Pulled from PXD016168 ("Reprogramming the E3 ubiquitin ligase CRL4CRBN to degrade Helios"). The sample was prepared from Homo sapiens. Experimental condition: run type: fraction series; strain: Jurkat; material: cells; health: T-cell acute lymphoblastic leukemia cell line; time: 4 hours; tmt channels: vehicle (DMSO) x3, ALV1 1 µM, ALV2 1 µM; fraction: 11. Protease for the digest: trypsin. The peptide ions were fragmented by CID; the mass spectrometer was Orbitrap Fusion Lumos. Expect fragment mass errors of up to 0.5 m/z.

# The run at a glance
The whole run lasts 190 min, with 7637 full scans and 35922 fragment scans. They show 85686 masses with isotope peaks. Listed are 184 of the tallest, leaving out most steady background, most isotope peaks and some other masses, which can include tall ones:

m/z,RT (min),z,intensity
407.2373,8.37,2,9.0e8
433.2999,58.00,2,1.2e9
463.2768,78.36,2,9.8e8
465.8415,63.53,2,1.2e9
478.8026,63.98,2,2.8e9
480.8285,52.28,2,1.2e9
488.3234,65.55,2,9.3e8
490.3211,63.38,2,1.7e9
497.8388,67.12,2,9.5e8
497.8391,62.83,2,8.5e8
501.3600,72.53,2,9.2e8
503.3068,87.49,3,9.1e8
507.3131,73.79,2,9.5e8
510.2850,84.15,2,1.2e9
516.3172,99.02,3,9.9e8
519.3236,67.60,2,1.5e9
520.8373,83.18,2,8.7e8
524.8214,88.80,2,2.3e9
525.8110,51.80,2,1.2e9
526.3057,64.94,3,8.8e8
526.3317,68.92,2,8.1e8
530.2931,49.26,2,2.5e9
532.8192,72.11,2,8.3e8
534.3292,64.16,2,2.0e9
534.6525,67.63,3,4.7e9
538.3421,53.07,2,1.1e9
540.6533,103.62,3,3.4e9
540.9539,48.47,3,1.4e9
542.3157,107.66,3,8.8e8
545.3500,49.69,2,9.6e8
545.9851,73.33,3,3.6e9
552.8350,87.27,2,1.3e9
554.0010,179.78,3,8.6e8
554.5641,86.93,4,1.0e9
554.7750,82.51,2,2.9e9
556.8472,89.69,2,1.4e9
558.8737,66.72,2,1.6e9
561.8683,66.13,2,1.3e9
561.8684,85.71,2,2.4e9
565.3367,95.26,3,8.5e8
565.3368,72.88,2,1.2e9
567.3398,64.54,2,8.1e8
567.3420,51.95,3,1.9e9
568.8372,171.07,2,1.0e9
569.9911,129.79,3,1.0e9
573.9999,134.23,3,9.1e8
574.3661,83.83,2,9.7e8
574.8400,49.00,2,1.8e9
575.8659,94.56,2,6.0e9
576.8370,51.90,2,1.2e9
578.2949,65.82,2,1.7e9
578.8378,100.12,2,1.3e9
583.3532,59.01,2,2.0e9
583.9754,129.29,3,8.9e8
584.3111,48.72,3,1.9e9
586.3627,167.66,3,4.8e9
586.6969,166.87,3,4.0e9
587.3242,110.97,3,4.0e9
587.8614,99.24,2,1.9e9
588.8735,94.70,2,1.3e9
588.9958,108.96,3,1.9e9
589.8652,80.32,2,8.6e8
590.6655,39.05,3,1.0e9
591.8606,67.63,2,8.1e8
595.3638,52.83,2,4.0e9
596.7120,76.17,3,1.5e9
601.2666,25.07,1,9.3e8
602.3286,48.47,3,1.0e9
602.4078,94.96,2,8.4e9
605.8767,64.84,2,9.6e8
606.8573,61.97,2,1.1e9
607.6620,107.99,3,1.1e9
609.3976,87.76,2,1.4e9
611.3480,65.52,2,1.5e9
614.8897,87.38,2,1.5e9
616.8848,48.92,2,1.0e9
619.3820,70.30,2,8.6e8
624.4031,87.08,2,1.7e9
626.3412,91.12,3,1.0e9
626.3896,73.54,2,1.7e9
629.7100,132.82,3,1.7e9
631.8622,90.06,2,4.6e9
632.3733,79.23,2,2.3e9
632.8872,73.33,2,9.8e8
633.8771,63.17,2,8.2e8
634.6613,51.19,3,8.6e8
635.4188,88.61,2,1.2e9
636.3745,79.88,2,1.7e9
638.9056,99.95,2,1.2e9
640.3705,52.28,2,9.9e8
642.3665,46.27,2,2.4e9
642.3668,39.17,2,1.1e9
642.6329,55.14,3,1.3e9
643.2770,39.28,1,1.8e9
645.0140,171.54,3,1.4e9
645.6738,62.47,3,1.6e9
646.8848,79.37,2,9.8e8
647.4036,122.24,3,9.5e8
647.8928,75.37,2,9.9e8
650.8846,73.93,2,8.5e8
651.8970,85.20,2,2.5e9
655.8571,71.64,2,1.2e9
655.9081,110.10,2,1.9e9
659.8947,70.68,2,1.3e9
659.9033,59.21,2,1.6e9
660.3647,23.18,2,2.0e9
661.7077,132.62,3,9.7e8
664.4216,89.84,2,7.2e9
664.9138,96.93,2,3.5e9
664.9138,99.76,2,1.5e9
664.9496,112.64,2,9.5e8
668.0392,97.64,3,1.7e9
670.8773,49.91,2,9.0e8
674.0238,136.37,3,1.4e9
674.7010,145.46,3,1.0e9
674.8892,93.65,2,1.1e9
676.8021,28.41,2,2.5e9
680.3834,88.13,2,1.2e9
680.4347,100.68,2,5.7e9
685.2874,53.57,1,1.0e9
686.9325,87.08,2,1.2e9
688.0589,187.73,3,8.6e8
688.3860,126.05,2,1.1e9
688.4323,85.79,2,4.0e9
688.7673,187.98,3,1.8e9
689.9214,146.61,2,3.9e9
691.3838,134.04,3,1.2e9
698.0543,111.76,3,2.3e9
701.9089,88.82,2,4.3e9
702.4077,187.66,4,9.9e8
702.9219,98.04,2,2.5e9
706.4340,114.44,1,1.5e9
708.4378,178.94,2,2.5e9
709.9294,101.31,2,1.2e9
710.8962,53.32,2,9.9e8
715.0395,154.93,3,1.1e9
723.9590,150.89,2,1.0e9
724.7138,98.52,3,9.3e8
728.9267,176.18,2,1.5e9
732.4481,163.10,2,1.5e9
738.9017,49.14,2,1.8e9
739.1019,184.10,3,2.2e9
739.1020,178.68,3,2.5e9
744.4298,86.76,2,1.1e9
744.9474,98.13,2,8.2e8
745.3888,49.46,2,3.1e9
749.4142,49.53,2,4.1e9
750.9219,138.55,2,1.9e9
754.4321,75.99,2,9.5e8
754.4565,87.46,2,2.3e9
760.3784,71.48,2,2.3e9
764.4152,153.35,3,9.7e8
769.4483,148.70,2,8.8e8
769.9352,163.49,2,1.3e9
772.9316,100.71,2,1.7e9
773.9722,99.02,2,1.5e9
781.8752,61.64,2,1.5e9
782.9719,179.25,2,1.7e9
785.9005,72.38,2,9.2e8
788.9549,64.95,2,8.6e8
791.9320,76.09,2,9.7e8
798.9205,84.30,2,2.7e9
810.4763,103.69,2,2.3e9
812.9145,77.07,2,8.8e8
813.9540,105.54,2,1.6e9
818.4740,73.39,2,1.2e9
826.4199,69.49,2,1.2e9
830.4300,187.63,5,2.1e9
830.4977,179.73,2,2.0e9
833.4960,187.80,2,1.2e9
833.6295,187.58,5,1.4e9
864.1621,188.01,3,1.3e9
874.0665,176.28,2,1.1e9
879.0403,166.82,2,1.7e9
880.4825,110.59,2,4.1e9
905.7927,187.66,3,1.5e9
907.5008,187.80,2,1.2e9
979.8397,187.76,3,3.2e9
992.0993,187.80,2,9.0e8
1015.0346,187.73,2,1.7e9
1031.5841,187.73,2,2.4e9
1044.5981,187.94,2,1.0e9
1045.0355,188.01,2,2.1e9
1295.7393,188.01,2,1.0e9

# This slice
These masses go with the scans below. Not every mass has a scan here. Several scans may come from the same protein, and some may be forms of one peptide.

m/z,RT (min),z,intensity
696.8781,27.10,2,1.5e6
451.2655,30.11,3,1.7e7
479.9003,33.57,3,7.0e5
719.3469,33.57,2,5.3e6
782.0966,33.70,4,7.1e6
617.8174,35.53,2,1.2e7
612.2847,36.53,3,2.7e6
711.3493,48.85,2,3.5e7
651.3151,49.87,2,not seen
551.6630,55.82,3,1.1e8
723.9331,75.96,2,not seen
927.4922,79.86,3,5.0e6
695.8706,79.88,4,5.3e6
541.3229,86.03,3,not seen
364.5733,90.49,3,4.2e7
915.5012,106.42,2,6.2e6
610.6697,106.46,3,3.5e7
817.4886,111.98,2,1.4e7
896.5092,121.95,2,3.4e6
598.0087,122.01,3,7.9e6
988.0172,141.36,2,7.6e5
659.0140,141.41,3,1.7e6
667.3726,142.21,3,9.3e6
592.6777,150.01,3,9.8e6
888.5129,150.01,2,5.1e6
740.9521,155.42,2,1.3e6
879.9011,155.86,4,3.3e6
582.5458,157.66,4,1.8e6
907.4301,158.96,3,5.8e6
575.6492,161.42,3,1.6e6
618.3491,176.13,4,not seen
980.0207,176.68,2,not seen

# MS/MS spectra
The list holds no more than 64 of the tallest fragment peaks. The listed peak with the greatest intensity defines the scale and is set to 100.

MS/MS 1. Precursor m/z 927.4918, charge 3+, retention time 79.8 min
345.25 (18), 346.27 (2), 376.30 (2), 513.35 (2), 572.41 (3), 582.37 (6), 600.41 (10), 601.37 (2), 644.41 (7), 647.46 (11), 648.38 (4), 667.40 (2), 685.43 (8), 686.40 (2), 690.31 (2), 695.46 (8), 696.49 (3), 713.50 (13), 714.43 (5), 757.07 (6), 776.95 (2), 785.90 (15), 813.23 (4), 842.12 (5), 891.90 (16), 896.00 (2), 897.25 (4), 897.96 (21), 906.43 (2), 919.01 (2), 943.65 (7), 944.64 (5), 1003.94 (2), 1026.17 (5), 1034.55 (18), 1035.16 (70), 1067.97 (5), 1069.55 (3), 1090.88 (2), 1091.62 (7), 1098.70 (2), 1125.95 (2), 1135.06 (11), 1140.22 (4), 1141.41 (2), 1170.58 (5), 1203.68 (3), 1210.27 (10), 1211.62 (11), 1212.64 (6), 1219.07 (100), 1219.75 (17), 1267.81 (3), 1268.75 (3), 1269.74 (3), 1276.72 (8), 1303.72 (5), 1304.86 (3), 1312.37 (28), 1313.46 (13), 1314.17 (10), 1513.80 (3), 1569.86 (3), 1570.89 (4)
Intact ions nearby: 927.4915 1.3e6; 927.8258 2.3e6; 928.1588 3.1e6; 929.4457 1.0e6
Proposed peptide: [TMT6plex]-DPASLPQC[Carbamidomethyl]LGPGC[Carbamidomethyl]VRPAQPSSK[TMT6plex] - 0.99
Protein: CXXC-type zinc finger protein 1 (CXXC1, Q9P0U4)
Peak assignments: 345.25 -> b1; 376.30 -> y1; 513.35 -> b3; 572.41 -> a4; 582.37 -> b4-H2O; 600.41 -> b4; 601.37 -> b4 isotope; 647.46 -> y4; 648.38 -> y4 isotope; 685.43 -> a5; 695.46 -> b5-H2O; 696.49 -> b5-H2O isotope; 713.50 -> b5; 714.43 -> b5 isotope; 785.90 -> y13++; 943.65 -> y7; 944.64 -> y7 isotope; 1034.55 -> y17++; 1098.70 -> b8; 1135.06 -> y19++; 1211.62 -> b9; 1212.64 -> b9 isotope; 1219.07 -> y21++; 1268.75 -> b10; 1269.74 -> b10 isotope; 1569.86 -> y13; 1570.89 -> y13 isotope

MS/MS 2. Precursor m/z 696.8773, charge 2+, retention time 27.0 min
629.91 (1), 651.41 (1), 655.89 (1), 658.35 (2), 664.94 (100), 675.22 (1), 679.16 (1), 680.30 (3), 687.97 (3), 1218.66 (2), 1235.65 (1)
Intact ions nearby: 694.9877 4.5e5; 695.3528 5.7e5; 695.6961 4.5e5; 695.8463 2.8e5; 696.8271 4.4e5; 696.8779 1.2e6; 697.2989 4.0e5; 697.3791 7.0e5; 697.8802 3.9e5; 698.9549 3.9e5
Proposed peptide: [TMT6plex]-AGSGTGVGAM[Oxidation]LAR - 0.60; alternatively another sequence or form - 0.40
Protein: CXXC-type zinc finger protein 1 (CXXC1, Q9P0U4), if the peptide is right
Peak assignments: 687.97 -> prec-H2O++; 1218.66 -> b12

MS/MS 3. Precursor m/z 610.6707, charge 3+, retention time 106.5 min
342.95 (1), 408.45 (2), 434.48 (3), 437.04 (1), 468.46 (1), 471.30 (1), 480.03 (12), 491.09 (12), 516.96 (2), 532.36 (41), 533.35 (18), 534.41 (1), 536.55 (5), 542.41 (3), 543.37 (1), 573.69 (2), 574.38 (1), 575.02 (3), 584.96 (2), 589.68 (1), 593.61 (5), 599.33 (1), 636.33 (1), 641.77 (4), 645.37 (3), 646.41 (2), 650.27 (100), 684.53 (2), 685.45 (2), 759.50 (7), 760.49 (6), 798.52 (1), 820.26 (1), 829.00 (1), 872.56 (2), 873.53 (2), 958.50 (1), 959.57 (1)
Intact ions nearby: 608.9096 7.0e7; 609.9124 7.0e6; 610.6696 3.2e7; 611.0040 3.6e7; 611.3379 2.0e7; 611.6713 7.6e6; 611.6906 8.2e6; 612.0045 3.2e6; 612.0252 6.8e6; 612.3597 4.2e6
Proposed peptide: [TMT6plex]-AAVAAANC[Carbamidomethyl]INIPLM[Oxidation]R - 0.99
Protein: Sideroflexin-1 (SFXN1, Q9H9B4) (or a close relative)
Peak assignments: 480.03 -> b8++; 532.36 -> y4; 533.35 -> y4 isotope; 536.55 -> b9++; 542.41 -> b4; 543.37 -> b4 isotope; 593.61 -> b10++; 650.27 -> b11++; 684.53 -> b6; 759.50 -> y6; 798.52 -> b7; 872.56 -> y7

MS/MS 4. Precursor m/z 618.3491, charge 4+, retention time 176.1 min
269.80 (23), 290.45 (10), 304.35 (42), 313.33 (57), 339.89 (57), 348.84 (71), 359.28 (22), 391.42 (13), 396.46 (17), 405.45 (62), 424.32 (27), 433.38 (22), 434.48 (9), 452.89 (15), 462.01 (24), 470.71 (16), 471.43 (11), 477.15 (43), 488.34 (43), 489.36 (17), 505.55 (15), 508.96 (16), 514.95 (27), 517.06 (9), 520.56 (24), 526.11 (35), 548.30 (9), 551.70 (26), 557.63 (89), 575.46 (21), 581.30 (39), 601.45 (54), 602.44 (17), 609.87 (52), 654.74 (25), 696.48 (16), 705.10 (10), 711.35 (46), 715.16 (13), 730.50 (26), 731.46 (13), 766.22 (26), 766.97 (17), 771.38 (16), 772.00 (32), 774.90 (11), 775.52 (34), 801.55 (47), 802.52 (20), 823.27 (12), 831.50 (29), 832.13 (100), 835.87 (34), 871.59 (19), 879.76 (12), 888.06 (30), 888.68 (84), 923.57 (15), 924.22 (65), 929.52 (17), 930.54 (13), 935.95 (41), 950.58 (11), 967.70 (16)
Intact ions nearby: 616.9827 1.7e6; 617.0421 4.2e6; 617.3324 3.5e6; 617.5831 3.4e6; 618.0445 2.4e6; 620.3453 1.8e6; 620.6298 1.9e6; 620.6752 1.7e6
Proposed peptide: [TMT6plex]-GHNSALLQIHQLQAELEALR - 0.99
Protein: Golgin subfamily A member 1 (GOLGA1, Q92805)
Peak assignments: 269.80 -> b3++; 313.33 -> b4++; 348.84 -> b5++; 359.28 -> y3; 405.45 -> b6++; 424.32 -> b2; 462.01 -> b7++; 477.15 -> b11+++; 488.34 -> y4; 489.36 -> y4 isotope; 526.11 -> b8++; 557.63 -> b13+++; 581.30 -> b14+++; 601.45 -> y5; 602.44 -> y5 isotope; 654.74 -> y11++; 696.48 -> b5; 711.35 -> y12++; 715.16 -> b11++; 730.50 -> y6; 731.46 -> y6 isotope; 771.38 -> b12++; 774.90 -> y13++; 801.55 -> y7; 802.52 -> y7 isotope; 831.50 -> y14++; 835.87 -> b13++; 888.06 -> y15++; 923.57 -> y16++; 929.52 -> y8; 930.54 -> y8 isotope; 935.95 -> b15++

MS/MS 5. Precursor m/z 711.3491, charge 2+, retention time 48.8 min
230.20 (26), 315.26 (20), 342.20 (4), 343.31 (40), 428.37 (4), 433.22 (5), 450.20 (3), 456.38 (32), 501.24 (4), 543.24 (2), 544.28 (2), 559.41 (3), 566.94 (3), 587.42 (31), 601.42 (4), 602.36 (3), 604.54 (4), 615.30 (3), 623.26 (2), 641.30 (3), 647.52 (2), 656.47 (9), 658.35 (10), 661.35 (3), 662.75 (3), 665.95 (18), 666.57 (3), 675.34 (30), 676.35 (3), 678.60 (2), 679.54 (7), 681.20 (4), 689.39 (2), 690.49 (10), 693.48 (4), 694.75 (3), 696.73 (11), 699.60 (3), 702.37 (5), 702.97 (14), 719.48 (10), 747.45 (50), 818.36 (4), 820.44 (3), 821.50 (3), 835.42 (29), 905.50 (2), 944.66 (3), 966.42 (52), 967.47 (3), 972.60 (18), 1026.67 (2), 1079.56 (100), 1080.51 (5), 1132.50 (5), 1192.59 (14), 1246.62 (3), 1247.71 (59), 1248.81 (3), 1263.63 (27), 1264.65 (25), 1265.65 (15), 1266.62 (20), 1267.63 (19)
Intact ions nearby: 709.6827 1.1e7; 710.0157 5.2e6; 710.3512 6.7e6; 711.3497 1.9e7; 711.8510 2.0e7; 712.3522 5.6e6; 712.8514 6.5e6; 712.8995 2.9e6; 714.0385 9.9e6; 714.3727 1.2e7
Proposed peptide: [TMT6plex]-IIMC[Carbamidomethyl]PQC[Carbamidomethyl]DR - 0.99
Protein: Anoctamin-6 (ANO6, Q4KMQ2)
Peak assignments: 315.26 -> a1; 343.31 -> b1; 428.37 -> a2; 433.22 -> y3-NH3; 450.20 -> y3; 456.38 -> b2; 559.41 -> a3; 587.42 -> b3; 658.35 -> y5-NH3; 675.34 -> y5; 676.35 -> y5 isotope; 702.37 -> prec-H2O++; 719.48 -> a4; 747.45 -> b4; 818.36 -> y6-NH3; 835.42 -> y6; 944.66 -> a6; 966.42 -> y7; 967.47 -> y7 isotope; 972.60 -> b6; 1079.56 -> y8; 1080.51 -> y8 isotope; 1132.50 -> b7; 1247.71 -> b8; 1248.81 -> b8 isotope

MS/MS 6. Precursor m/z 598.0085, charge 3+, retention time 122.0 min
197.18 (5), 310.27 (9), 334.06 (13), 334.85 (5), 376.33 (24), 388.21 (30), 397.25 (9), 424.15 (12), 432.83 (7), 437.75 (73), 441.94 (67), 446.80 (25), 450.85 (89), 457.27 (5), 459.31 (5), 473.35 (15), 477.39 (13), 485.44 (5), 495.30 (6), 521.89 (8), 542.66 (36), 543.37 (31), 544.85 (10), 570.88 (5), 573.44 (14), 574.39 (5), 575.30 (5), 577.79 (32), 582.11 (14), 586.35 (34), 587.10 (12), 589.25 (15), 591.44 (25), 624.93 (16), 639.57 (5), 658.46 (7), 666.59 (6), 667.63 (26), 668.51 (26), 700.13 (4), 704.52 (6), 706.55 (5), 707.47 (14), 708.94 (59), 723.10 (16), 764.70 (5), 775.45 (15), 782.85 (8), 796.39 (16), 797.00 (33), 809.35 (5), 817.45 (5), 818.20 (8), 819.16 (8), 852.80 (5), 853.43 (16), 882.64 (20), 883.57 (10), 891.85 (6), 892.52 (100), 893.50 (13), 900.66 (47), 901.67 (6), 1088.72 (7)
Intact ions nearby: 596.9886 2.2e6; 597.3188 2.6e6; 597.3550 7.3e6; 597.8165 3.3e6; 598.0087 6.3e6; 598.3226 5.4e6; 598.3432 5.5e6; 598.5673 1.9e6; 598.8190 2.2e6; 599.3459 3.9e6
Proposed peptide: [TMT6plex]-TPM[Oxidation]MSVPVLNTK[TMT6plex] - 0.85; alternatively [TMT6plex]-TPMM[Oxidation]SVPVLNTK[TMT6plex] - 0.15
Protein: DNA-directed RNA polymerase I subunit RPA1 (POLR1A, O95602)
Peak assignments for the leading candidate: 376.33 -> y1; 397.25 -> b5++; 437.75 -> b6-H2O++; 446.80 -> b6++; 450.85 -> y6++; 459.31 -> y2-H2O; 477.39 -> y2; 495.30 -> b7++; 544.85 -> b8++; 573.44 -> y3-H2O; 575.30 -> b3; 591.44 -> y3; 658.46 -> b10++; 700.13 -> b11-H2O++; 704.52 -> y4; 706.55 -> b4; 708.94 -> b11++; 775.45 -> b5-H2O; 882.64 -> y6-H2O; 883.57 -> y6-H2O isotope; 892.52 -> b6; 893.50 -> b6 isotope; 900.66 -> y6; 901.67 -> y6 isotope; 1088.72 -> b8

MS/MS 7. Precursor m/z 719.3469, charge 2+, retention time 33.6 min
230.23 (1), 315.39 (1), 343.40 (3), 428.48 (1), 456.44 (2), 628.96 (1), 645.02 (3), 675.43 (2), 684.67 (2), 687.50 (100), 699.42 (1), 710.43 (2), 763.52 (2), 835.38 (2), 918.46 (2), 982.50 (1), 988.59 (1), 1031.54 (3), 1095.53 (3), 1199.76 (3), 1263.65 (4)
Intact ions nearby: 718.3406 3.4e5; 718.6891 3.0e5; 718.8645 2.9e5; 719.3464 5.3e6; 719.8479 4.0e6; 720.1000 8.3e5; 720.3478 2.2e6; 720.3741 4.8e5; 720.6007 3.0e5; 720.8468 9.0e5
Against scan 5, this peptide measures about 16.00 Da heavier. Shared peaks include that scan's b1 and b2. Moved by the same mass: scan 5's b4 to 763.52, b6 to 988.59, b8 to 1263.65, y8 to 1095.53.
Proposed peptide: [TMT6plex]-IIM[Oxidation]C[Carbamidomethyl]PQC[Carbamidomethyl]DR - 0.90
Protein: Anoctamin-6 (ANO6, Q4KMQ2)
Peak assignments: 315.39 -> a1; 343.40 -> b1; 456.44 -> b2; 710.43 -> prec-H2O++; 763.52 -> b4; 988.59 -> b6; 1095.53 -> y8; 1263.65 -> b8

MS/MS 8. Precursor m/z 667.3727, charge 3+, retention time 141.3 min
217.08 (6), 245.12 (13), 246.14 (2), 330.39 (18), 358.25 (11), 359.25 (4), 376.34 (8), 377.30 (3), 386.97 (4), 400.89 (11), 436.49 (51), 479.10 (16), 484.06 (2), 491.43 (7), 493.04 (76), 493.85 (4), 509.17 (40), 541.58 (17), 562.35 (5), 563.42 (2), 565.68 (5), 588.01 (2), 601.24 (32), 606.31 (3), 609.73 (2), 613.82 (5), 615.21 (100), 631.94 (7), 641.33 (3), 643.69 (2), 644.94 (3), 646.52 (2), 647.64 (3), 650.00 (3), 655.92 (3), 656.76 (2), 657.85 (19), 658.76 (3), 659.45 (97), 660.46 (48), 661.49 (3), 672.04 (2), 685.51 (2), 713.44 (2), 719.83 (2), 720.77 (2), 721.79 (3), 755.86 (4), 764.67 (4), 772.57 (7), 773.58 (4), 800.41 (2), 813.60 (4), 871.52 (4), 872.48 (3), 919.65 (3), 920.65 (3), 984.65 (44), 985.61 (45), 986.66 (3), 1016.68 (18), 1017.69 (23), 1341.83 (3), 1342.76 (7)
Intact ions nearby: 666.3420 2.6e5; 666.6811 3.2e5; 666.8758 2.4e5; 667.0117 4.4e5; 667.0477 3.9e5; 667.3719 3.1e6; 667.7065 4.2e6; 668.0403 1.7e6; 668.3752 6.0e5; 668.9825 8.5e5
Proposed peptide: [TMT6plex]-FNGHDALPFIPADK[TMT6plex] - 0.99
Protein: Histone-lysine N-methyltransferase NSD2 (NSD2, O96028)
Peak assignments: 330.39 -> y4++; 358.25 -> y1-H2O; 359.25 -> y1-H2O isotope; 376.34 -> y1; 386.97 -> y5++; 400.89 -> b5++; 436.49 -> b6++; 479.10 -> y11-H2O+++; 493.04 -> b7++; 509.17 -> y7++; 541.58 -> b8++; 562.35 -> y3; 563.42 -> y3 isotope; 601.24 -> y9++; 615.21 -> b9++; 659.45 -> y4; 660.46 -> y4 isotope; 685.51 -> b4; 772.57 -> y5; 800.41 -> b5; 871.52 -> b6; 872.48 -> b6 isotope; 919.65 -> y6; 984.65 -> b7; 1016.68 -> y7; 1341.83 -> b10

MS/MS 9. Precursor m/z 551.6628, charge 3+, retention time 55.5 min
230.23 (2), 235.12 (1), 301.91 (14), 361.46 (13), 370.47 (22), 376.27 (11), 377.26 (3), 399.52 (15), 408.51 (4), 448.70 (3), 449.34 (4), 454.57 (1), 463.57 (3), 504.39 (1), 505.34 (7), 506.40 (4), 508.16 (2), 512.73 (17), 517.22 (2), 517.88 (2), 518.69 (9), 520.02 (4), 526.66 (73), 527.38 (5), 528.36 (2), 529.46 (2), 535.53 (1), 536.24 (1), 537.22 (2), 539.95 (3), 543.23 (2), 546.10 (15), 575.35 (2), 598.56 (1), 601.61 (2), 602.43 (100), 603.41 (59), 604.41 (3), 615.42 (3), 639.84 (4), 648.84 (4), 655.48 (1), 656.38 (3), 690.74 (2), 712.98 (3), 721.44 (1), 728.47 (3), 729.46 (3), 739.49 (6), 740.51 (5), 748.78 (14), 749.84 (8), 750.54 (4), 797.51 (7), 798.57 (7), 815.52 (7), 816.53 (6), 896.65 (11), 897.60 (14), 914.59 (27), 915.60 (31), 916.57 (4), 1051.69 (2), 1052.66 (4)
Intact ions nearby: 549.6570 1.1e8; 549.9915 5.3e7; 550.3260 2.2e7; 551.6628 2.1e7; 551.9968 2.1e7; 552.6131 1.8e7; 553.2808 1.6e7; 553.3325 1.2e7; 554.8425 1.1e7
Proposed peptide: [TMT6plex]-LNASLSVHPEK[TMT6plex] - 0.99
Protein: Kelch domain-containing protein 4 (KLHDC4, Q8TBB5)
Peak assignments: 301.91 -> y3++; 370.47 -> y4++; 376.27 -> y1; 377.26 -> y1 isotope; 399.52 -> b6-H2O++ or y9+++; 408.51 -> b6++; 505.34 -> y2; 520.02 -> y7++; 526.66 -> b8++; 602.43 -> y3; 615.42 -> b4; 728.47 -> b5; 739.49 -> y4; 797.51 -> b6-H2O; 815.52 -> b6; 896.65 -> b7-H2O; 897.60 -> b7-NH3; 914.59 -> b7

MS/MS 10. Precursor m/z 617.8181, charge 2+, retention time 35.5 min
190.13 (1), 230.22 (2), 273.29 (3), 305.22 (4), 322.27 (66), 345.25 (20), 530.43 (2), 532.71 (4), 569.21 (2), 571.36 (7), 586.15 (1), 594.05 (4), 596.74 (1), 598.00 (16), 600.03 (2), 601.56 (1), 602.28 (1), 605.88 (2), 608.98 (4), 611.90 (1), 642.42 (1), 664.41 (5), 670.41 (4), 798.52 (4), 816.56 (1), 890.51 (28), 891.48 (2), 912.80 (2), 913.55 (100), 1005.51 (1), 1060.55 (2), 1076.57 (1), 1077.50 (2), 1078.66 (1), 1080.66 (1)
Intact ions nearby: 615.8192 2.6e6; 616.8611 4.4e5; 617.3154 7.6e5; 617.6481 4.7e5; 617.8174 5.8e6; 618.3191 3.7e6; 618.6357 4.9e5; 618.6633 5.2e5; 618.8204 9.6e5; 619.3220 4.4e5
Proposed peptide: [TMT6plex]-DPEVQDFR - 0.98
Protein: Phosphatidylinositol 4,5-bisphosphate 3-kinase catalytic subunit alpha isoform (PIK3CA, P42336)
Peak assignments: 305.22 -> y2-NH3; 322.27 -> y2; 345.25 -> b1; 571.36 -> b3; 608.98 -> prec-H2O++; 664.41 -> y5; 670.41 -> b4; 798.52 -> b5; 890.51 -> y7; 891.48 -> y7 isotope; 913.55 -> b6; 1060.55 -> b7

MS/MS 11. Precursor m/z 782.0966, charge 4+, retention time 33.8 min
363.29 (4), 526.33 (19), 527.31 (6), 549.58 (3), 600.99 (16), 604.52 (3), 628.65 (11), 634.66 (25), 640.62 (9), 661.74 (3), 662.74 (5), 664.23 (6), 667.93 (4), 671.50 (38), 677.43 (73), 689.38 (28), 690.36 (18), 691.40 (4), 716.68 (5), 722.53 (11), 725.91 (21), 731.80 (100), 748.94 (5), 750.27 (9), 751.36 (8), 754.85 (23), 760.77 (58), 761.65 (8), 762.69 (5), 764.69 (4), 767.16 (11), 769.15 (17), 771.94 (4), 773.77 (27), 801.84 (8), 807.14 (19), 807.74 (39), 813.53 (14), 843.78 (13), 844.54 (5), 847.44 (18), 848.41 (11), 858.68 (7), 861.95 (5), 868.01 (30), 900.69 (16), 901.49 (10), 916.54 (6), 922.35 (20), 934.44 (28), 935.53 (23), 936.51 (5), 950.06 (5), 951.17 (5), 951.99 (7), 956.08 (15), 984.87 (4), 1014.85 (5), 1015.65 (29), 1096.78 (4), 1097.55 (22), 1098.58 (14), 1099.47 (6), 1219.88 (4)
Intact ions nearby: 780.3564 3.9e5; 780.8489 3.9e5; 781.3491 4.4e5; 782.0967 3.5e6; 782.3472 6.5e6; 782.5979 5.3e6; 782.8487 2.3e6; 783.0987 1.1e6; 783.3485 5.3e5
Proposed peptide: [TMT6plex]-SHSDNDRPNC[Carbamidomethyl]SWNTQYSSAYYTSR - 0.99
Protein: Isoform 3 of Serine/arginine-rich splicing factor 10 (SRSF10, O75494-3)
Peak assignments: 363.29 -> y3; 526.33 -> y4; 527.31 -> y4 isotope; 600.99 -> b13+++; 634.66 -> b14+++; 677.43 -> b15+++; 689.38 -> y5; 731.80 -> b16+++; 760.77 -> b17+++; 843.78 -> b12++; 847.44 -> y7; 848.41 -> y7 isotope; 900.69 -> b13++; 916.54 -> y8-H2O; 934.44 -> y8; 951.17 -> b14++; 1097.55 -> y9; 1098.58 -> y9 isotope

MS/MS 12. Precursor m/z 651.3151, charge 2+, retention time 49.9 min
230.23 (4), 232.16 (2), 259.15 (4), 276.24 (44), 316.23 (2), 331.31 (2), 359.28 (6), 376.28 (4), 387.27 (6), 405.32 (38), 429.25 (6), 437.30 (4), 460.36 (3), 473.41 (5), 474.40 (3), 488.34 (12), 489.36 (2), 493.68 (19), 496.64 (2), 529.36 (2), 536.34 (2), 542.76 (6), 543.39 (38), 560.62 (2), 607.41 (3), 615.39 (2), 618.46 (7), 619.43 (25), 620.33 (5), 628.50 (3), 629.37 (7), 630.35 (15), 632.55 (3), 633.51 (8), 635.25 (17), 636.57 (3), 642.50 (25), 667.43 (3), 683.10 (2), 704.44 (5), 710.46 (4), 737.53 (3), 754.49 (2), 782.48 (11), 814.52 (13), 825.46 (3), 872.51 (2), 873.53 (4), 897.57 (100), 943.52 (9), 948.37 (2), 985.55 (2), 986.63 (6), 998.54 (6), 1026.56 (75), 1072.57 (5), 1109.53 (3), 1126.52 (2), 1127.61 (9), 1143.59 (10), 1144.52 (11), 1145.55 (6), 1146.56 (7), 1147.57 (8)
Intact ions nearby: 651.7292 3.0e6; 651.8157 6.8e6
Proposed peptide: [TMT6plex]-EEFFDETR - 0.99
Protein: Phosphatidylinositol 4,5-bisphosphate 3-kinase catalytic subunit alpha isoform (PIK3CA, P42336)
Peak assignments: 259.15 -> y2-NH3; 276.24 -> y2; 331.31 -> a1; 359.28 -> b1; 387.27 -> y3-H2O; 405.32 -> y3; 460.36 -> a2; 488.34 -> b2; 489.36 -> b2 isotope; 607.41 -> a3; 635.25 -> b3; 642.50 -> prec-H2O++; 667.43 -> y5; 754.49 -> a4; 782.48 -> b4; 814.52 -> y6; 897.57 -> b5; 943.52 -> y7; 998.54 -> a6; 1026.56 -> b6; 1109.53 -> b7-H2O; 1127.61 -> b7

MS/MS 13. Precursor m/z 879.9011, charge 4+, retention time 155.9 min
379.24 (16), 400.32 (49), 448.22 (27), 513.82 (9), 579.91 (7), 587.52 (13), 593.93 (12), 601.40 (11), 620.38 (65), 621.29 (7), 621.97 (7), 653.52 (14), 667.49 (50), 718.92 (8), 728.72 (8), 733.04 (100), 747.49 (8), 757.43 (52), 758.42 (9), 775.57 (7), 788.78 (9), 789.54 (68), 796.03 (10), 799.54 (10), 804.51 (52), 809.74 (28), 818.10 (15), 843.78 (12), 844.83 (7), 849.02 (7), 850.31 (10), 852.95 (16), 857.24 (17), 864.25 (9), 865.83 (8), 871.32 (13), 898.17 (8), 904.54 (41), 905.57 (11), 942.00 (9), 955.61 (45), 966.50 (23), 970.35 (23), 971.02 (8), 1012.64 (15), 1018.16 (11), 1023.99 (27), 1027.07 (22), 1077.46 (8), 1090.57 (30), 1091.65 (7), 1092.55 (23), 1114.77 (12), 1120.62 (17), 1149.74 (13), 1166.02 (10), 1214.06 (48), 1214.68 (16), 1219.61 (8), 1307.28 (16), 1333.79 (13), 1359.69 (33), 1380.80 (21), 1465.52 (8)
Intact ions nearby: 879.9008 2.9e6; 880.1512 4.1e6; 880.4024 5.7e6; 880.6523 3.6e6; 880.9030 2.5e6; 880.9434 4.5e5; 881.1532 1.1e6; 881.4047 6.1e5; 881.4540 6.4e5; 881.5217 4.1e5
Proposed peptide: [TMT6plex]-K[TMT6plex]PDINC[Carbamidomethyl]FMIGC[Carbamidomethyl]DNC[Carbamidomethyl]NEWFHGDC[Carbamidomethyl]IR - 0.99
Protein: CXXC-type zinc finger protein 1 (CXXC1, Q9P0U4)
Peak assignments: 379.24 -> y6++; 400.32 -> b3++; 448.22 -> y3; 513.82 -> b5++; 587.52 -> b1; 593.93 -> b6++; 620.38 -> y5; 621.29 -> y5 isotope; 728.72 -> y17+++; 733.04 -> b8++; 747.49 -> y11++; 757.43 -> y6; 758.42 -> y6 isotope; 789.54 -> b9++; 799.54 -> b3; 804.51 -> y12++; 818.10 -> b10++; 852.95 -> y13-H2O++; 898.17 -> b11++; 904.54 -> y7; 905.57 -> y7 isotope; 942.00 -> y14++; 955.61 -> b12++; 970.35 -> y15++; 1012.64 -> b13++; 1023.99 -> b21+++; 1027.07 -> y16++; 1077.46 -> b22+++; 1090.57 -> y8; 1091.65 -> y8 isotope; 1092.55 -> y17++ or b14++; 1149.74 -> b15++; 1166.02 -> y18++; 1214.06 -> b16++; 1219.61 -> y9; 1307.28 -> b17++; 1333.79 -> b7; 1359.69 -> y21++; 1380.80 -> b18++; 1465.52 -> y23++

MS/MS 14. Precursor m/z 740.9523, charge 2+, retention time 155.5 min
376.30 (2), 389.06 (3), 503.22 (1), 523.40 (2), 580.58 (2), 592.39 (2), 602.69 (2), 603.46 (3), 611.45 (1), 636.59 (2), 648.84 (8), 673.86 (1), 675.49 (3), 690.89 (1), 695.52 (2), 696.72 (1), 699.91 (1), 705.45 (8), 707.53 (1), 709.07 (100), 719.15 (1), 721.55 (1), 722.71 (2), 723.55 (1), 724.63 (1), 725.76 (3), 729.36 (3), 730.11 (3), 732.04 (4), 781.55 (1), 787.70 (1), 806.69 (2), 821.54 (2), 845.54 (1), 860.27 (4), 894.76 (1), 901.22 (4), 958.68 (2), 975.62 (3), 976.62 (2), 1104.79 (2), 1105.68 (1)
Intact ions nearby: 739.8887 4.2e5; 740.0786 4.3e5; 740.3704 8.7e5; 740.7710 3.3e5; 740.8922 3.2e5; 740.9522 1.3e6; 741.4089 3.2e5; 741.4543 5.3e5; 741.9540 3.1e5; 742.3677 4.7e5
Proposed peptide: [TMT6plex]-M[Oxidation]GAGIAVLFK[TMT6plex] - 0.90
Protein: ADP-ribose glycohydrolase OARD1 (OARD1, Q9Y530)
Peak assignments: 376.30 -> y1; 523.40 -> y2; 675.49 -> b5; 732.04 -> prec-H2O++; 806.69 -> y5; 1104.79 -> y9

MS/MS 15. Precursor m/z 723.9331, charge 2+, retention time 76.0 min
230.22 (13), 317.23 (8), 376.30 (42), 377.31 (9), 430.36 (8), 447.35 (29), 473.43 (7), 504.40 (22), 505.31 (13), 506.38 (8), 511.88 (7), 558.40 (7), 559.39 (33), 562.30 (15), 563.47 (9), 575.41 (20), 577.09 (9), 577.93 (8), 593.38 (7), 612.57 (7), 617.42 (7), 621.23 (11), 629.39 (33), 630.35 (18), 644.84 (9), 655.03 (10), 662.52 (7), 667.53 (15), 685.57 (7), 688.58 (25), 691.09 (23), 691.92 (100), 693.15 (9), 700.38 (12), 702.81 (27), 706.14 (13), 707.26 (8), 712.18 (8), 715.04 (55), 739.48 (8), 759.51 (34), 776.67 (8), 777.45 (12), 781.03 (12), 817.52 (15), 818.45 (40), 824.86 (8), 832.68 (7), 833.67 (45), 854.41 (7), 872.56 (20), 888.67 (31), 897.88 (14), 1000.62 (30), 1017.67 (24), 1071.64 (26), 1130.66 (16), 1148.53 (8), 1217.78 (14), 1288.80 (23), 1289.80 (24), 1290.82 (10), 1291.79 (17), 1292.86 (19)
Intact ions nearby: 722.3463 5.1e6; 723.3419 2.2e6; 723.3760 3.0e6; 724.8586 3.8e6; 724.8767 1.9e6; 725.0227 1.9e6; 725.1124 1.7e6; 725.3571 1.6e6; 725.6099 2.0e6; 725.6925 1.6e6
Proposed peptide: [TMT6plex]-SLEAELQAK[TMT6plex] - 0.99
Protein: Sideroflexin-1 (SFXN1, Q9H9B4)
Peak assignments: 317.23 -> b1; 376.30 -> y1; 377.31 -> y1 isotope; 430.36 -> b2; 447.35 -> y2; 558.40 -> y3-NH3; 559.39 -> b3; 575.41 -> y3; 688.58 -> y4; 715.04 -> prec-H2O++; 759.51 -> b5; 817.52 -> y5; 854.41 -> b6-H2O; 872.56 -> b6; 888.67 -> y6; 1000.62 -> b7; 1017.67 -> y7; 1071.64 -> b8; 1130.66 -> y8

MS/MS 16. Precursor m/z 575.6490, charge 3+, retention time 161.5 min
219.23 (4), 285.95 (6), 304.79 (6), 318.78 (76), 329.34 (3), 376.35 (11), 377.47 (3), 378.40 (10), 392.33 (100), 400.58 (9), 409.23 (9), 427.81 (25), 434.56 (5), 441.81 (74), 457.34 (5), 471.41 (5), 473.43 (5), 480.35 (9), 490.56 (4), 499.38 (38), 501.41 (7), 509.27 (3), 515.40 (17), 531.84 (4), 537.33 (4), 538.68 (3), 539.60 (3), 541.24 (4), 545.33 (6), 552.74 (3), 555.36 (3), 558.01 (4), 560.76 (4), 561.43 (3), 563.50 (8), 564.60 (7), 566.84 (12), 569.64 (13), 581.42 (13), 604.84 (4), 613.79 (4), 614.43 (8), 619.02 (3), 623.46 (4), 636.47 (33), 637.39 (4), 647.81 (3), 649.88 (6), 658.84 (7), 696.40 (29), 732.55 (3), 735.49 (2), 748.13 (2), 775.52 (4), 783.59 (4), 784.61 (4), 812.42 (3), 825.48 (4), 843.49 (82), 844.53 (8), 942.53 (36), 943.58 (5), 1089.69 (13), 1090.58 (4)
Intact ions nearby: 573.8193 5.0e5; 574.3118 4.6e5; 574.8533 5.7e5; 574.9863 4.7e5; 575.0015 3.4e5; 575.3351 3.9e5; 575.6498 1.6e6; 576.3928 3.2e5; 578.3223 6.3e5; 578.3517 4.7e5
Proposed peptide: [TMT6plex]-IGVHFVFDTAFSR - 0.99
Protein: Cytosolic iron-sulfur assembly component 3 (CIAO3, Q9H6Q4)
Peak assignments: 318.78 -> b4++; 392.33 -> b5++; 409.23 -> y3; 441.81 -> b6++; 471.41 -> a3; 480.35 -> y4; 499.38 -> b3; 515.40 -> b7++; 545.33 -> y9++; 569.64 -> prec-H2O+++; 581.42 -> y5; 623.46 -> b9++; 636.47 -> b4; 637.39 -> b4 isotope; 696.40 -> y6; 732.55 -> b11++; 783.59 -> b5; 825.48 -> y7-H2O; 843.49 -> y7; 844.53 -> y7 isotope; 942.53 -> y8; 943.58 -> y8 isotope; 1089.69 -> y9; 1090.58 -> y9 isotope

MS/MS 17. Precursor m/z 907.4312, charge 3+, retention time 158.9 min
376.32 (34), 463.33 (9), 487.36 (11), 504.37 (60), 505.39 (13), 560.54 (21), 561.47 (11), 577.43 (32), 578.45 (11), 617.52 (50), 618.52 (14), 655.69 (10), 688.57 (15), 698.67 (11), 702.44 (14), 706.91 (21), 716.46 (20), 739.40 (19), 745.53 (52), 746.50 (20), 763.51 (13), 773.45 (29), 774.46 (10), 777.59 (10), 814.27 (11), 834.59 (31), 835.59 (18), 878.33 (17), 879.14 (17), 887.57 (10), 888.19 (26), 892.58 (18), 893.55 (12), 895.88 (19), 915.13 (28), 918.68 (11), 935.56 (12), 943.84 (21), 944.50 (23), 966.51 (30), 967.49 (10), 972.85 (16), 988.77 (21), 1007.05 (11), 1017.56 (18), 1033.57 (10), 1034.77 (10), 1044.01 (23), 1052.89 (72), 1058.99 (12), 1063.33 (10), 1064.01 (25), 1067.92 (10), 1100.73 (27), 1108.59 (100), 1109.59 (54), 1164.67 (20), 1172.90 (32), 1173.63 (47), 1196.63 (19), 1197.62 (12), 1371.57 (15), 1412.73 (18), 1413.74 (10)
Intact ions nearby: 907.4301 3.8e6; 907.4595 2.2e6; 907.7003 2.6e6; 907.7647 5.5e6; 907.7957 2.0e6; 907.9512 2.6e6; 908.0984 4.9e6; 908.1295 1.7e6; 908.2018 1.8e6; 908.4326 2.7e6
Proposed peptide: LC[Carbamidomethyl]SLLDSEDYNTC[Carbamidomethyl]EGAFGALQK[TMT6plex] - 0.99
Protein: Transportin-1 (TNPO1, Q92973)
Peak assignments: 376.32 -> y1; 487.36 -> y2-NH3; 504.37 -> y2; 505.39 -> y2 isotope; 617.52 -> y3; 618.52 -> y3 isotope; 655.69 -> b11++ or y10++; 688.57 -> y4; 702.44 -> b6; 745.53 -> y5; 746.50 -> y5 isotope; 777.59 -> b13-H2O++; 892.58 -> y6; 893.55 -> y6 isotope; 915.13 -> b16++; 966.51 -> y15++; 988.77 -> b17++; 1033.57 -> b9; 1052.89 -> b19++; 1067.92 -> y17++; 1172.90 -> b21++; 1196.63 -> b10; 1197.62 -> b10 isotope

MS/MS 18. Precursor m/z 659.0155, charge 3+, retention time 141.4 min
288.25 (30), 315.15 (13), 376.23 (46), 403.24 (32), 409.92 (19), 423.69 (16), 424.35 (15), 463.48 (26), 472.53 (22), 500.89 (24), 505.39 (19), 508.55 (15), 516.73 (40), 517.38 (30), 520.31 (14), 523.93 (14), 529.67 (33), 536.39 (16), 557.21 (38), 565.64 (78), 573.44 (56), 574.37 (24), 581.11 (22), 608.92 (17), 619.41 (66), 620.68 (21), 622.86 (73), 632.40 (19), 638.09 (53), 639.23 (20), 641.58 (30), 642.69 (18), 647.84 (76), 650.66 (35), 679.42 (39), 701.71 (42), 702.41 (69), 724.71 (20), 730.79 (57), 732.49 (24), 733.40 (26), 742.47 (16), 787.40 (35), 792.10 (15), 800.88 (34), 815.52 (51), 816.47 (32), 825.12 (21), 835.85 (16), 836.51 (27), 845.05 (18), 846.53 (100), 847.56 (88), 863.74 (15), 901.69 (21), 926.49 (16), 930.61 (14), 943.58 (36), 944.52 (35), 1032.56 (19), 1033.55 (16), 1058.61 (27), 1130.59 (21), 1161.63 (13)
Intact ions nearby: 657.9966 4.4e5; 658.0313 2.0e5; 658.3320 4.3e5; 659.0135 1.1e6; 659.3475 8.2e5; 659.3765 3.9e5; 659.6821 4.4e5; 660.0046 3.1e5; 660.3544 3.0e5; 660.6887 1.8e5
Proposed peptide: [TMT6plex]-IM[Oxidation]ENIWQNQGLDLR - 0.99
Protein: Phosphatidylinositol 4,5-bisphosphate 3-kinase catalytic subunit alpha isoform (PIK3CA, P42336)
Peak assignments: 288.25 -> y2; 403.24 -> y3; 463.48 -> y8-H2O++; 472.53 -> y8++; 565.64 -> y9++; 573.44 -> y5; 574.37 -> y5 isotope; 581.11 -> b7++; 619.41 -> b3; 638.09 -> b8++; 730.79 -> b10++; 733.40 -> b4; 787.40 -> b11++; 815.52 -> y7; 816.47 -> y7 isotope; 846.53 -> b5; 943.58 -> y8; 1032.56 -> b6

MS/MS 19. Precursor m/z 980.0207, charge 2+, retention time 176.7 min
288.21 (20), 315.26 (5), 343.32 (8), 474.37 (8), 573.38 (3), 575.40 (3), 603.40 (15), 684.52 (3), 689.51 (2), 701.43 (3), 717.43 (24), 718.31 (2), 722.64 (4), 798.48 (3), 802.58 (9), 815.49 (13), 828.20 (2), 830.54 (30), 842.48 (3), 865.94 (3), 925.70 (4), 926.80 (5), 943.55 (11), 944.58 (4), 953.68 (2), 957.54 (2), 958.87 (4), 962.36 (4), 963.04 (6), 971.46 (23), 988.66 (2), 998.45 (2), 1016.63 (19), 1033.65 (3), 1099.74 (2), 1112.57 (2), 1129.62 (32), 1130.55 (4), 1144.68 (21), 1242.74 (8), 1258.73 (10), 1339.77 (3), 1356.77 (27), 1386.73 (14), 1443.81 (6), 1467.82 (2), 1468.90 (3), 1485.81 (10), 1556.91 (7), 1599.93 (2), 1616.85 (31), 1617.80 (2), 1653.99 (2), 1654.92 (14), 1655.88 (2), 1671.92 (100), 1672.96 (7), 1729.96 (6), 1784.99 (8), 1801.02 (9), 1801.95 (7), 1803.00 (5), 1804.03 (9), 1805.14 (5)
Against scan 18, the neutral mass is about 16.00 Da lighter. Shared peaks include scan 18's y2, y5, y7 and y8. Shifted by that mass: scan 18's b3 to 603.40, b4 to 717.43, b5 to 830.54, b6 to 1016.63.
Proposed peptide: [TMT6plex]-IMENIWQNQGLDLR - 0.99
Protein: Phosphatidylinositol 4,5-bisphosphate 3-kinase catalytic subunit alpha isoform (PIK3CA, P42336)
Peak assignments: 288.21 -> y2; 315.26 -> a1; 343.32 -> b1; 474.37 -> b2; 573.38 -> y5; 575.40 -> a3; 603.40 -> b3; 684.52 -> y6-NH3; 689.51 -> a4; 701.43 -> y6; 717.43 -> b4; 718.31 -> b4 isotope; 798.48 -> y7-NH3; 802.58 -> a5; 815.49 -> y7; 830.54 -> b5; 943.55 -> y8; 944.58 -> y8 isotope; 988.66 -> a6; 998.45 -> b6-H2O; 1016.63 -> b6; 1112.57 -> y9-NH3; 1129.62 -> y9; 1130.55 -> y9 isotope; 1144.68 -> b7; 1242.74 -> y10; 1258.73 -> b8; 1339.77 -> y11-NH3; 1356.77 -> y11; 1386.73 -> b9; 1443.81 -> b10; 1467.82 -> y12-H2O; 1468.90 -> y12-NH3; 1485.81 -> y12; 1556.91 -> b11; 1599.93 -> y13-NH3; 1616.85 -> y13; 1617.80 -> y13 isotope; 1653.99 -> b12-H2O; 1654.92 -> b12-NH3; 1655.88 -> b12-NH3 isotope; 1671.92 -> b12; 1672.96 -> b12 isotope; 1784.99 -> b13

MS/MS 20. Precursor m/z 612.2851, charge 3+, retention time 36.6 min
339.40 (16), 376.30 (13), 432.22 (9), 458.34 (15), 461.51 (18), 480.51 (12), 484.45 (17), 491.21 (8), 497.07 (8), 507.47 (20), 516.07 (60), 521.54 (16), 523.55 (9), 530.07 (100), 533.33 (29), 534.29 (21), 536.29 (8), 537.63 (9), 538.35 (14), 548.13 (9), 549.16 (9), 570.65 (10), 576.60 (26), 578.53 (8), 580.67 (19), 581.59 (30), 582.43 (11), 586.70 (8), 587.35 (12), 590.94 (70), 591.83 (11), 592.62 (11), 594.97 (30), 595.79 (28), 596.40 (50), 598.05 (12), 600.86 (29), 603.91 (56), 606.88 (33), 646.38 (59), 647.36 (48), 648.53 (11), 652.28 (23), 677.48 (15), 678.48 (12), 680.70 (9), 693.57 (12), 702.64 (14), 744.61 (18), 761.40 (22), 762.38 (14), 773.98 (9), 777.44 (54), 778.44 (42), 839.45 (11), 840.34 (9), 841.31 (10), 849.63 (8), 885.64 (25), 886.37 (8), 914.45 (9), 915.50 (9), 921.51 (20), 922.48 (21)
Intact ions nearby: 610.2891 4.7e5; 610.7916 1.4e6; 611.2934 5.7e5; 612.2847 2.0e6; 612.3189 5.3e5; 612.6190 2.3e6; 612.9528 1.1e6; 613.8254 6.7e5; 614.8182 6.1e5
Proposed peptide: [TMT6plex]-GSC[Carbamidomethyl]LNC[Carbamidomethyl]HMLTC[Carbamidomethyl]PR - 0.99
Protein: DNA-directed RNA polymerase I subunit RPA1 (POLR1A, O95602)
Peak assignments: 432.22 -> y3; 461.51 -> b6++; 530.07 -> b7++; 533.33 -> y4; 594.97 -> y9++; 646.38 -> y5; 702.64 -> b10++; 761.40 -> b5; 777.44 -> y6; 914.45 -> y7; 921.51 -> b6

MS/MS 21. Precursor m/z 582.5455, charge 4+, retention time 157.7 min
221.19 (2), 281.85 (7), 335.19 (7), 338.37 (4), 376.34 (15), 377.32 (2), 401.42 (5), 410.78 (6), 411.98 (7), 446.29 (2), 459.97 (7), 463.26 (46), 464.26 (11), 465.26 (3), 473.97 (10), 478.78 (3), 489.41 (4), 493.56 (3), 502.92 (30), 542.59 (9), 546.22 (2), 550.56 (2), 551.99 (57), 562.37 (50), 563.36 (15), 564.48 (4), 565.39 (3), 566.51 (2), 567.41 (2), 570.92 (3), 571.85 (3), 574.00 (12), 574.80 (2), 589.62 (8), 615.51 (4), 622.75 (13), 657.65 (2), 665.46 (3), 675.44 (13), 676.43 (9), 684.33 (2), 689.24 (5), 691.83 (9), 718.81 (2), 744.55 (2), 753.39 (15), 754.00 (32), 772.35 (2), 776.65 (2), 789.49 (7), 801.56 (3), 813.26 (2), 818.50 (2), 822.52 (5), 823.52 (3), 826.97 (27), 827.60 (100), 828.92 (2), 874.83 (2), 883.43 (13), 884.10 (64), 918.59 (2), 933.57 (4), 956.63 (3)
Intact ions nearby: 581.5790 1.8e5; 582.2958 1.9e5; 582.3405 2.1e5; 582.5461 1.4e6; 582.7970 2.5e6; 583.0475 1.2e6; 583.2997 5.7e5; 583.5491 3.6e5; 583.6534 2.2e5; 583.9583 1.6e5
Proposed peptide: [TMT6plex]-ELHEAHPWFEFLVQC[Carbamidomethyl]R - 0.99
Protein: Spatacsin (SPG11, Q96JI7)
Peak assignments: 281.85 -> y4++; 335.19 -> y2; 338.37 -> y5++; 463.26 -> y3; 464.26 -> y3 isotope; 473.97 -> b6++; 502.92 -> b10+++; 551.99 -> b11+++; 562.37 -> y4; 563.36 -> y4 isotope; 574.00 -> y13+++; 589.62 -> b12+++; 615.51 -> b8++; 622.75 -> b13+++; 675.44 -> y5; 691.83 -> y10++; 753.39 -> b10++; 822.52 -> y6; 823.52 -> y6 isotope; 826.97 -> b11++; 883.43 -> b12++

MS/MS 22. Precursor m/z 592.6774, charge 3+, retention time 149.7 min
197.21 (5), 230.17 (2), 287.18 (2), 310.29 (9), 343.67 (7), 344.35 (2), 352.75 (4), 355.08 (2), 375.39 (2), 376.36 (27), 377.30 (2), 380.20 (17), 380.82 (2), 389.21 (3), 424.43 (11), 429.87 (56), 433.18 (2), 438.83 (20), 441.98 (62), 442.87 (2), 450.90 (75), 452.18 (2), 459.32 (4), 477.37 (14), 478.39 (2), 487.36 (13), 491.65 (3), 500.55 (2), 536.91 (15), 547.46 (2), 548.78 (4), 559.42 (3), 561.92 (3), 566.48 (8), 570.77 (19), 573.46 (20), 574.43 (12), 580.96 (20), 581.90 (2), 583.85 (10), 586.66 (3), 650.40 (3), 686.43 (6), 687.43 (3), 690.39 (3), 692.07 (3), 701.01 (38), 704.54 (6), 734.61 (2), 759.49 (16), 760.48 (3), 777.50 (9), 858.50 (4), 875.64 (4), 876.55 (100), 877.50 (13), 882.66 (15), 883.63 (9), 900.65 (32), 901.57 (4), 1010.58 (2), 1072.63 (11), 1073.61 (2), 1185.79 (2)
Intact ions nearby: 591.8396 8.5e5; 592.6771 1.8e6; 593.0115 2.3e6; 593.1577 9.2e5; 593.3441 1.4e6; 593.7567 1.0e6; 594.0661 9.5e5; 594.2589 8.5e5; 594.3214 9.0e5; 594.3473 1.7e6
Against scan 6, this peptide measures about 15.99 Da lighter. Recurring here: that scan's y1, y2, y4, y6 and y6++. Shifted by that mass, divided by the ion's charge: scan 6's b3 to 559.42, b4 to 690.39, b6 to 876.55, b6++ to 438.83, b7++ to 487.36.
Proposed peptide: [TMT6plex]-TPMMSVPVLNTK[TMT6plex] - 0.99
Protein: DNA-directed RNA polymerase I subunit RPA1 (POLR1A, O95602)
Peak assignments: 352.75 -> y4++; 376.36 -> y1; 377.30 -> y1 isotope; 429.87 -> b6-H2O++; 438.83 -> b6++; 441.98 -> y6-H2O++; 450.90 -> y6++; 459.32 -> y2-H2O; 477.37 -> y2; 478.39 -> y2 isotope; 487.36 -> b7++; 536.91 -> b8++; 559.42 -> b3; 573.46 -> y3-H2O; 650.40 -> b10++; 686.43 -> y4-H2O; 687.43 -> y4-H2O isotope; 690.39 -> b4; 692.07 -> b11-H2O++; 701.01 -> b11++; 704.54 -> y4; 759.49 -> b5-H2O; 760.48 -> b5-H2O isotope; 777.50 -> b5; 858.50 -> b6-H2O; 876.55 -> b6; 877.50 -> b6 isotope; 882.66 -> y6-H2O; 883.63 -> y6-H2O isotope; 900.65 -> y6; 901.57 -> y6 isotope; 1072.63 -> b8; 1073.61 -> b8 isotope; 1185.79 -> b9

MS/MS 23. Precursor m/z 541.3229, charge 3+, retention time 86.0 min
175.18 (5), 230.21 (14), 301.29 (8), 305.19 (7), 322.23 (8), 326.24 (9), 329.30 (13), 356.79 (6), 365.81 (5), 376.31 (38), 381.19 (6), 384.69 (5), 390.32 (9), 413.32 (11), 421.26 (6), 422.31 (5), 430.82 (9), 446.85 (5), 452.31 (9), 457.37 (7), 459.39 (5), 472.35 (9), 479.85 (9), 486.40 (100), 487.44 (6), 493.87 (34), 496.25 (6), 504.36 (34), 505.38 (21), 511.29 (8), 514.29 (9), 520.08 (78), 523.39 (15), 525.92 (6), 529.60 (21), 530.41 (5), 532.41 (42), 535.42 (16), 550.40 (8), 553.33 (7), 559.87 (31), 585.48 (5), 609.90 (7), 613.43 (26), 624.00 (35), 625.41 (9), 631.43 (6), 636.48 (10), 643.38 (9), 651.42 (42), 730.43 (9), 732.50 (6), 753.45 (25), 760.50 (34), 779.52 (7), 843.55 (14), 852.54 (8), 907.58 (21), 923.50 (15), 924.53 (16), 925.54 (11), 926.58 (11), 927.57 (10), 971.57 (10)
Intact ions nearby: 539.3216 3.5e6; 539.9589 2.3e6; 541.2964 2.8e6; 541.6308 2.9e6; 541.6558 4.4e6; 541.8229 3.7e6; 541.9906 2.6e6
Proposed peptide: [TMT6plex]-HYLSLQFQK[TMT6plex] - 0.99
Protein: Membrane-associated guanylate kinase, WW and PDZ domain-containing protein 3 (MAGI3, Q5TCQ9)
Peak assignments: 322.23 -> b3++; 326.24 -> y3++; 356.79 -> b4-H2O++; 365.81 -> b4++; 376.31 -> y1; 390.32 -> y4++; 413.32 -> b5-H2O++; 446.85 -> y5++; 486.40 -> b6++ or y2-H2O; 504.36 -> y2; 535.42 -> prec-H2O+++; 559.87 -> b7++; 624.00 -> b8++; 625.41 -> b3-H2O; 643.38 -> b3; 651.42 -> y3; 730.43 -> b4; 779.52 -> y4; 843.55 -> b5; 971.57 -> b6

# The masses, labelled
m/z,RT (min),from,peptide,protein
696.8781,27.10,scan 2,[TMT6plex]-AGSGTGVGAM[Oxidation]LAR (uncertain),"CXXC1, if the peptide is right"
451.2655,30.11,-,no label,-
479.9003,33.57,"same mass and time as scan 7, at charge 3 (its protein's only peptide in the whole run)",[TMT6plex]-IIM[Oxidation]C[Carbamidomethyl]PQC[Carbamidomethyl]DR,ANO6 (rests on one peptide)
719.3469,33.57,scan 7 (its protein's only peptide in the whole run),[TMT6plex]-IIM[Oxidation]C[Carbamidomethyl]PQC[Carbamidomethyl]DR,ANO6 (rests on one peptide)
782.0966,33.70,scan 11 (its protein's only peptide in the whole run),[TMT6plex]-SHSDNDRPNC[Carbamidomethyl]SWNTQYSSAYYTSR,SRSF10 (rests on one peptide)
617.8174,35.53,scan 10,[TMT6plex]-DPEVQDFR,PIK3CA
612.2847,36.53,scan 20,[TMT6plex]-GSC[Carbamidomethyl]LNC[Carbamidomethyl]HMLTC[Carbamidomethyl]PR,POLR1A
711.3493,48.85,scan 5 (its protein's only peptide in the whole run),[TMT6plex]-IIMC[Carbamidomethyl]PQC[Carbamidomethyl]DR,ANO6 (rests on one peptide)
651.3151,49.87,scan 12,[TMT6plex]-EEFFDETR,PIK3CA
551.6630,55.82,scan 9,[TMT6plex]-LNASLSVHPEK[TMT6plex],KLHDC4
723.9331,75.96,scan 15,[TMT6plex]-SLEAELQAK[TMT6plex],SFXN1
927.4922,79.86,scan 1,[TMT6plex]-DPASLPQC[Carbamidomethyl]LGPGC[Carbamidomethyl]VRPAQPSSK[TMT6plex],CXXC1
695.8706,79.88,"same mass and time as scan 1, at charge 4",[TMT6plex]-DPASLPQC[Carbamidomethyl]LGPGC[Carbamidomethyl]VRPAQPSSK[TMT6plex],CXXC1
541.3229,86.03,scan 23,[TMT6plex]-HYLSLQFQK[TMT6plex],MAGI3
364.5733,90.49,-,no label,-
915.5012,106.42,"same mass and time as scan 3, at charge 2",[TMT6plex]-AAVAAANC[Carbamidomethyl]INIPLM[Oxidation]R,SFXN1 (or a close relative)
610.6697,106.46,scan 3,[TMT6plex]-AAVAAANC[Carbamidomethyl]INIPLM[Oxidation]R,SFXN1 (or a close relative)
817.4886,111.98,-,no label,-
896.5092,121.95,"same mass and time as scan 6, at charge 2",[TMT6plex]-TPM[Oxidation]MSVPVLNTK[TMT6plex] (site uncertain),POLR1A
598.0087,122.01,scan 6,[TMT6plex]-TPM[Oxidation]MSVPVLNTK[TMT6plex] (site uncertain),POLR1A
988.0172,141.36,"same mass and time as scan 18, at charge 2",[TMT6plex]-IM[Oxidation]ENIWQNQGLDLR,PIK3CA
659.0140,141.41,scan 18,[TMT6plex]-IM[Oxidation]ENIWQNQGLDLR,PIK3CA
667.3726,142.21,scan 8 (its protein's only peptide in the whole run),[TMT6plex]-FNGHDALPFIPADK[TMT6plex],NSD2 (rests on one peptide)
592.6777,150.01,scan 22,[TMT6plex]-TPMMSVPVLNTK[TMT6plex],POLR1A
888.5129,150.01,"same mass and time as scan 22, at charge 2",[TMT6plex]-TPMMSVPVLNTK[TMT6plex],POLR1A
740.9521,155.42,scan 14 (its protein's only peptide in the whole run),[TMT6plex]-M[Oxidation]GAGIAVLFK[TMT6plex],OARD1 (rests on one peptide)
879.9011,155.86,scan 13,[TMT6plex]-K[TMT6plex]PDINC[Carbamidomethyl]FMIGC[Carbamidomethyl]DNC[Carbamidomethyl]NEWFHGDC[Carbamidomethyl]IR,CXXC1
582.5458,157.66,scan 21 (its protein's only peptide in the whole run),[TMT6plex]-ELHEAHPWFEFLVQC[Carbamidomethyl]R,SPG11 (rests on one peptide)
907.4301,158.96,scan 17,LC[Carbamidomethyl]SLLDSEDYNTC[Carbamidomethyl]EGAFGALQK[TMT6plex],TNPO1
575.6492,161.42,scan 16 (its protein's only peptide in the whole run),[TMT6plex]-IGVHFVFDTAFSR,CIAO3 (rests on one peptide)
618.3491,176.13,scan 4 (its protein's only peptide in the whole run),[TMT6plex]-GHNSALLQIHQLQAELEALR,GOLGA1 (rests on one peptide)
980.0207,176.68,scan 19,[TMT6plex]-IMENIWQNQGLDLR,PIK3CA

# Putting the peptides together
- Scans 1 and 13: 2 peptides of CXXC-type zinc finger protein 1 (CXXC1, Q9P0U4). These scans cover residues 33-56 and 368-389 of its 656 residues. Scan 2 may belong here too.
- Scans 3 and 15: 2 peptides of Sideroflexin-1 (SFXN1, Q9H9B4). These scans cover residues 183-197 and 297-305 of its 322 residues. 1 of the peptides could also come from a close relative.
- Scans 6, 20 and 22: 2 peptides of DNA-directed RNA polymerase I subunit RPA1 (POLR1A, O95602). These scans cover residues 102-114 and 1261-1272 of its 1720 residues.
- Scans 10, 12, 18 and 19: 3 peptides of Phosphatidylinositol 4,5-bisphosphate 3-kinase catalytic subunit alpha isoform (PIK3CA, P42336). These scans cover residues 80-87, 133-140 and 819-832 of its 1068 residues.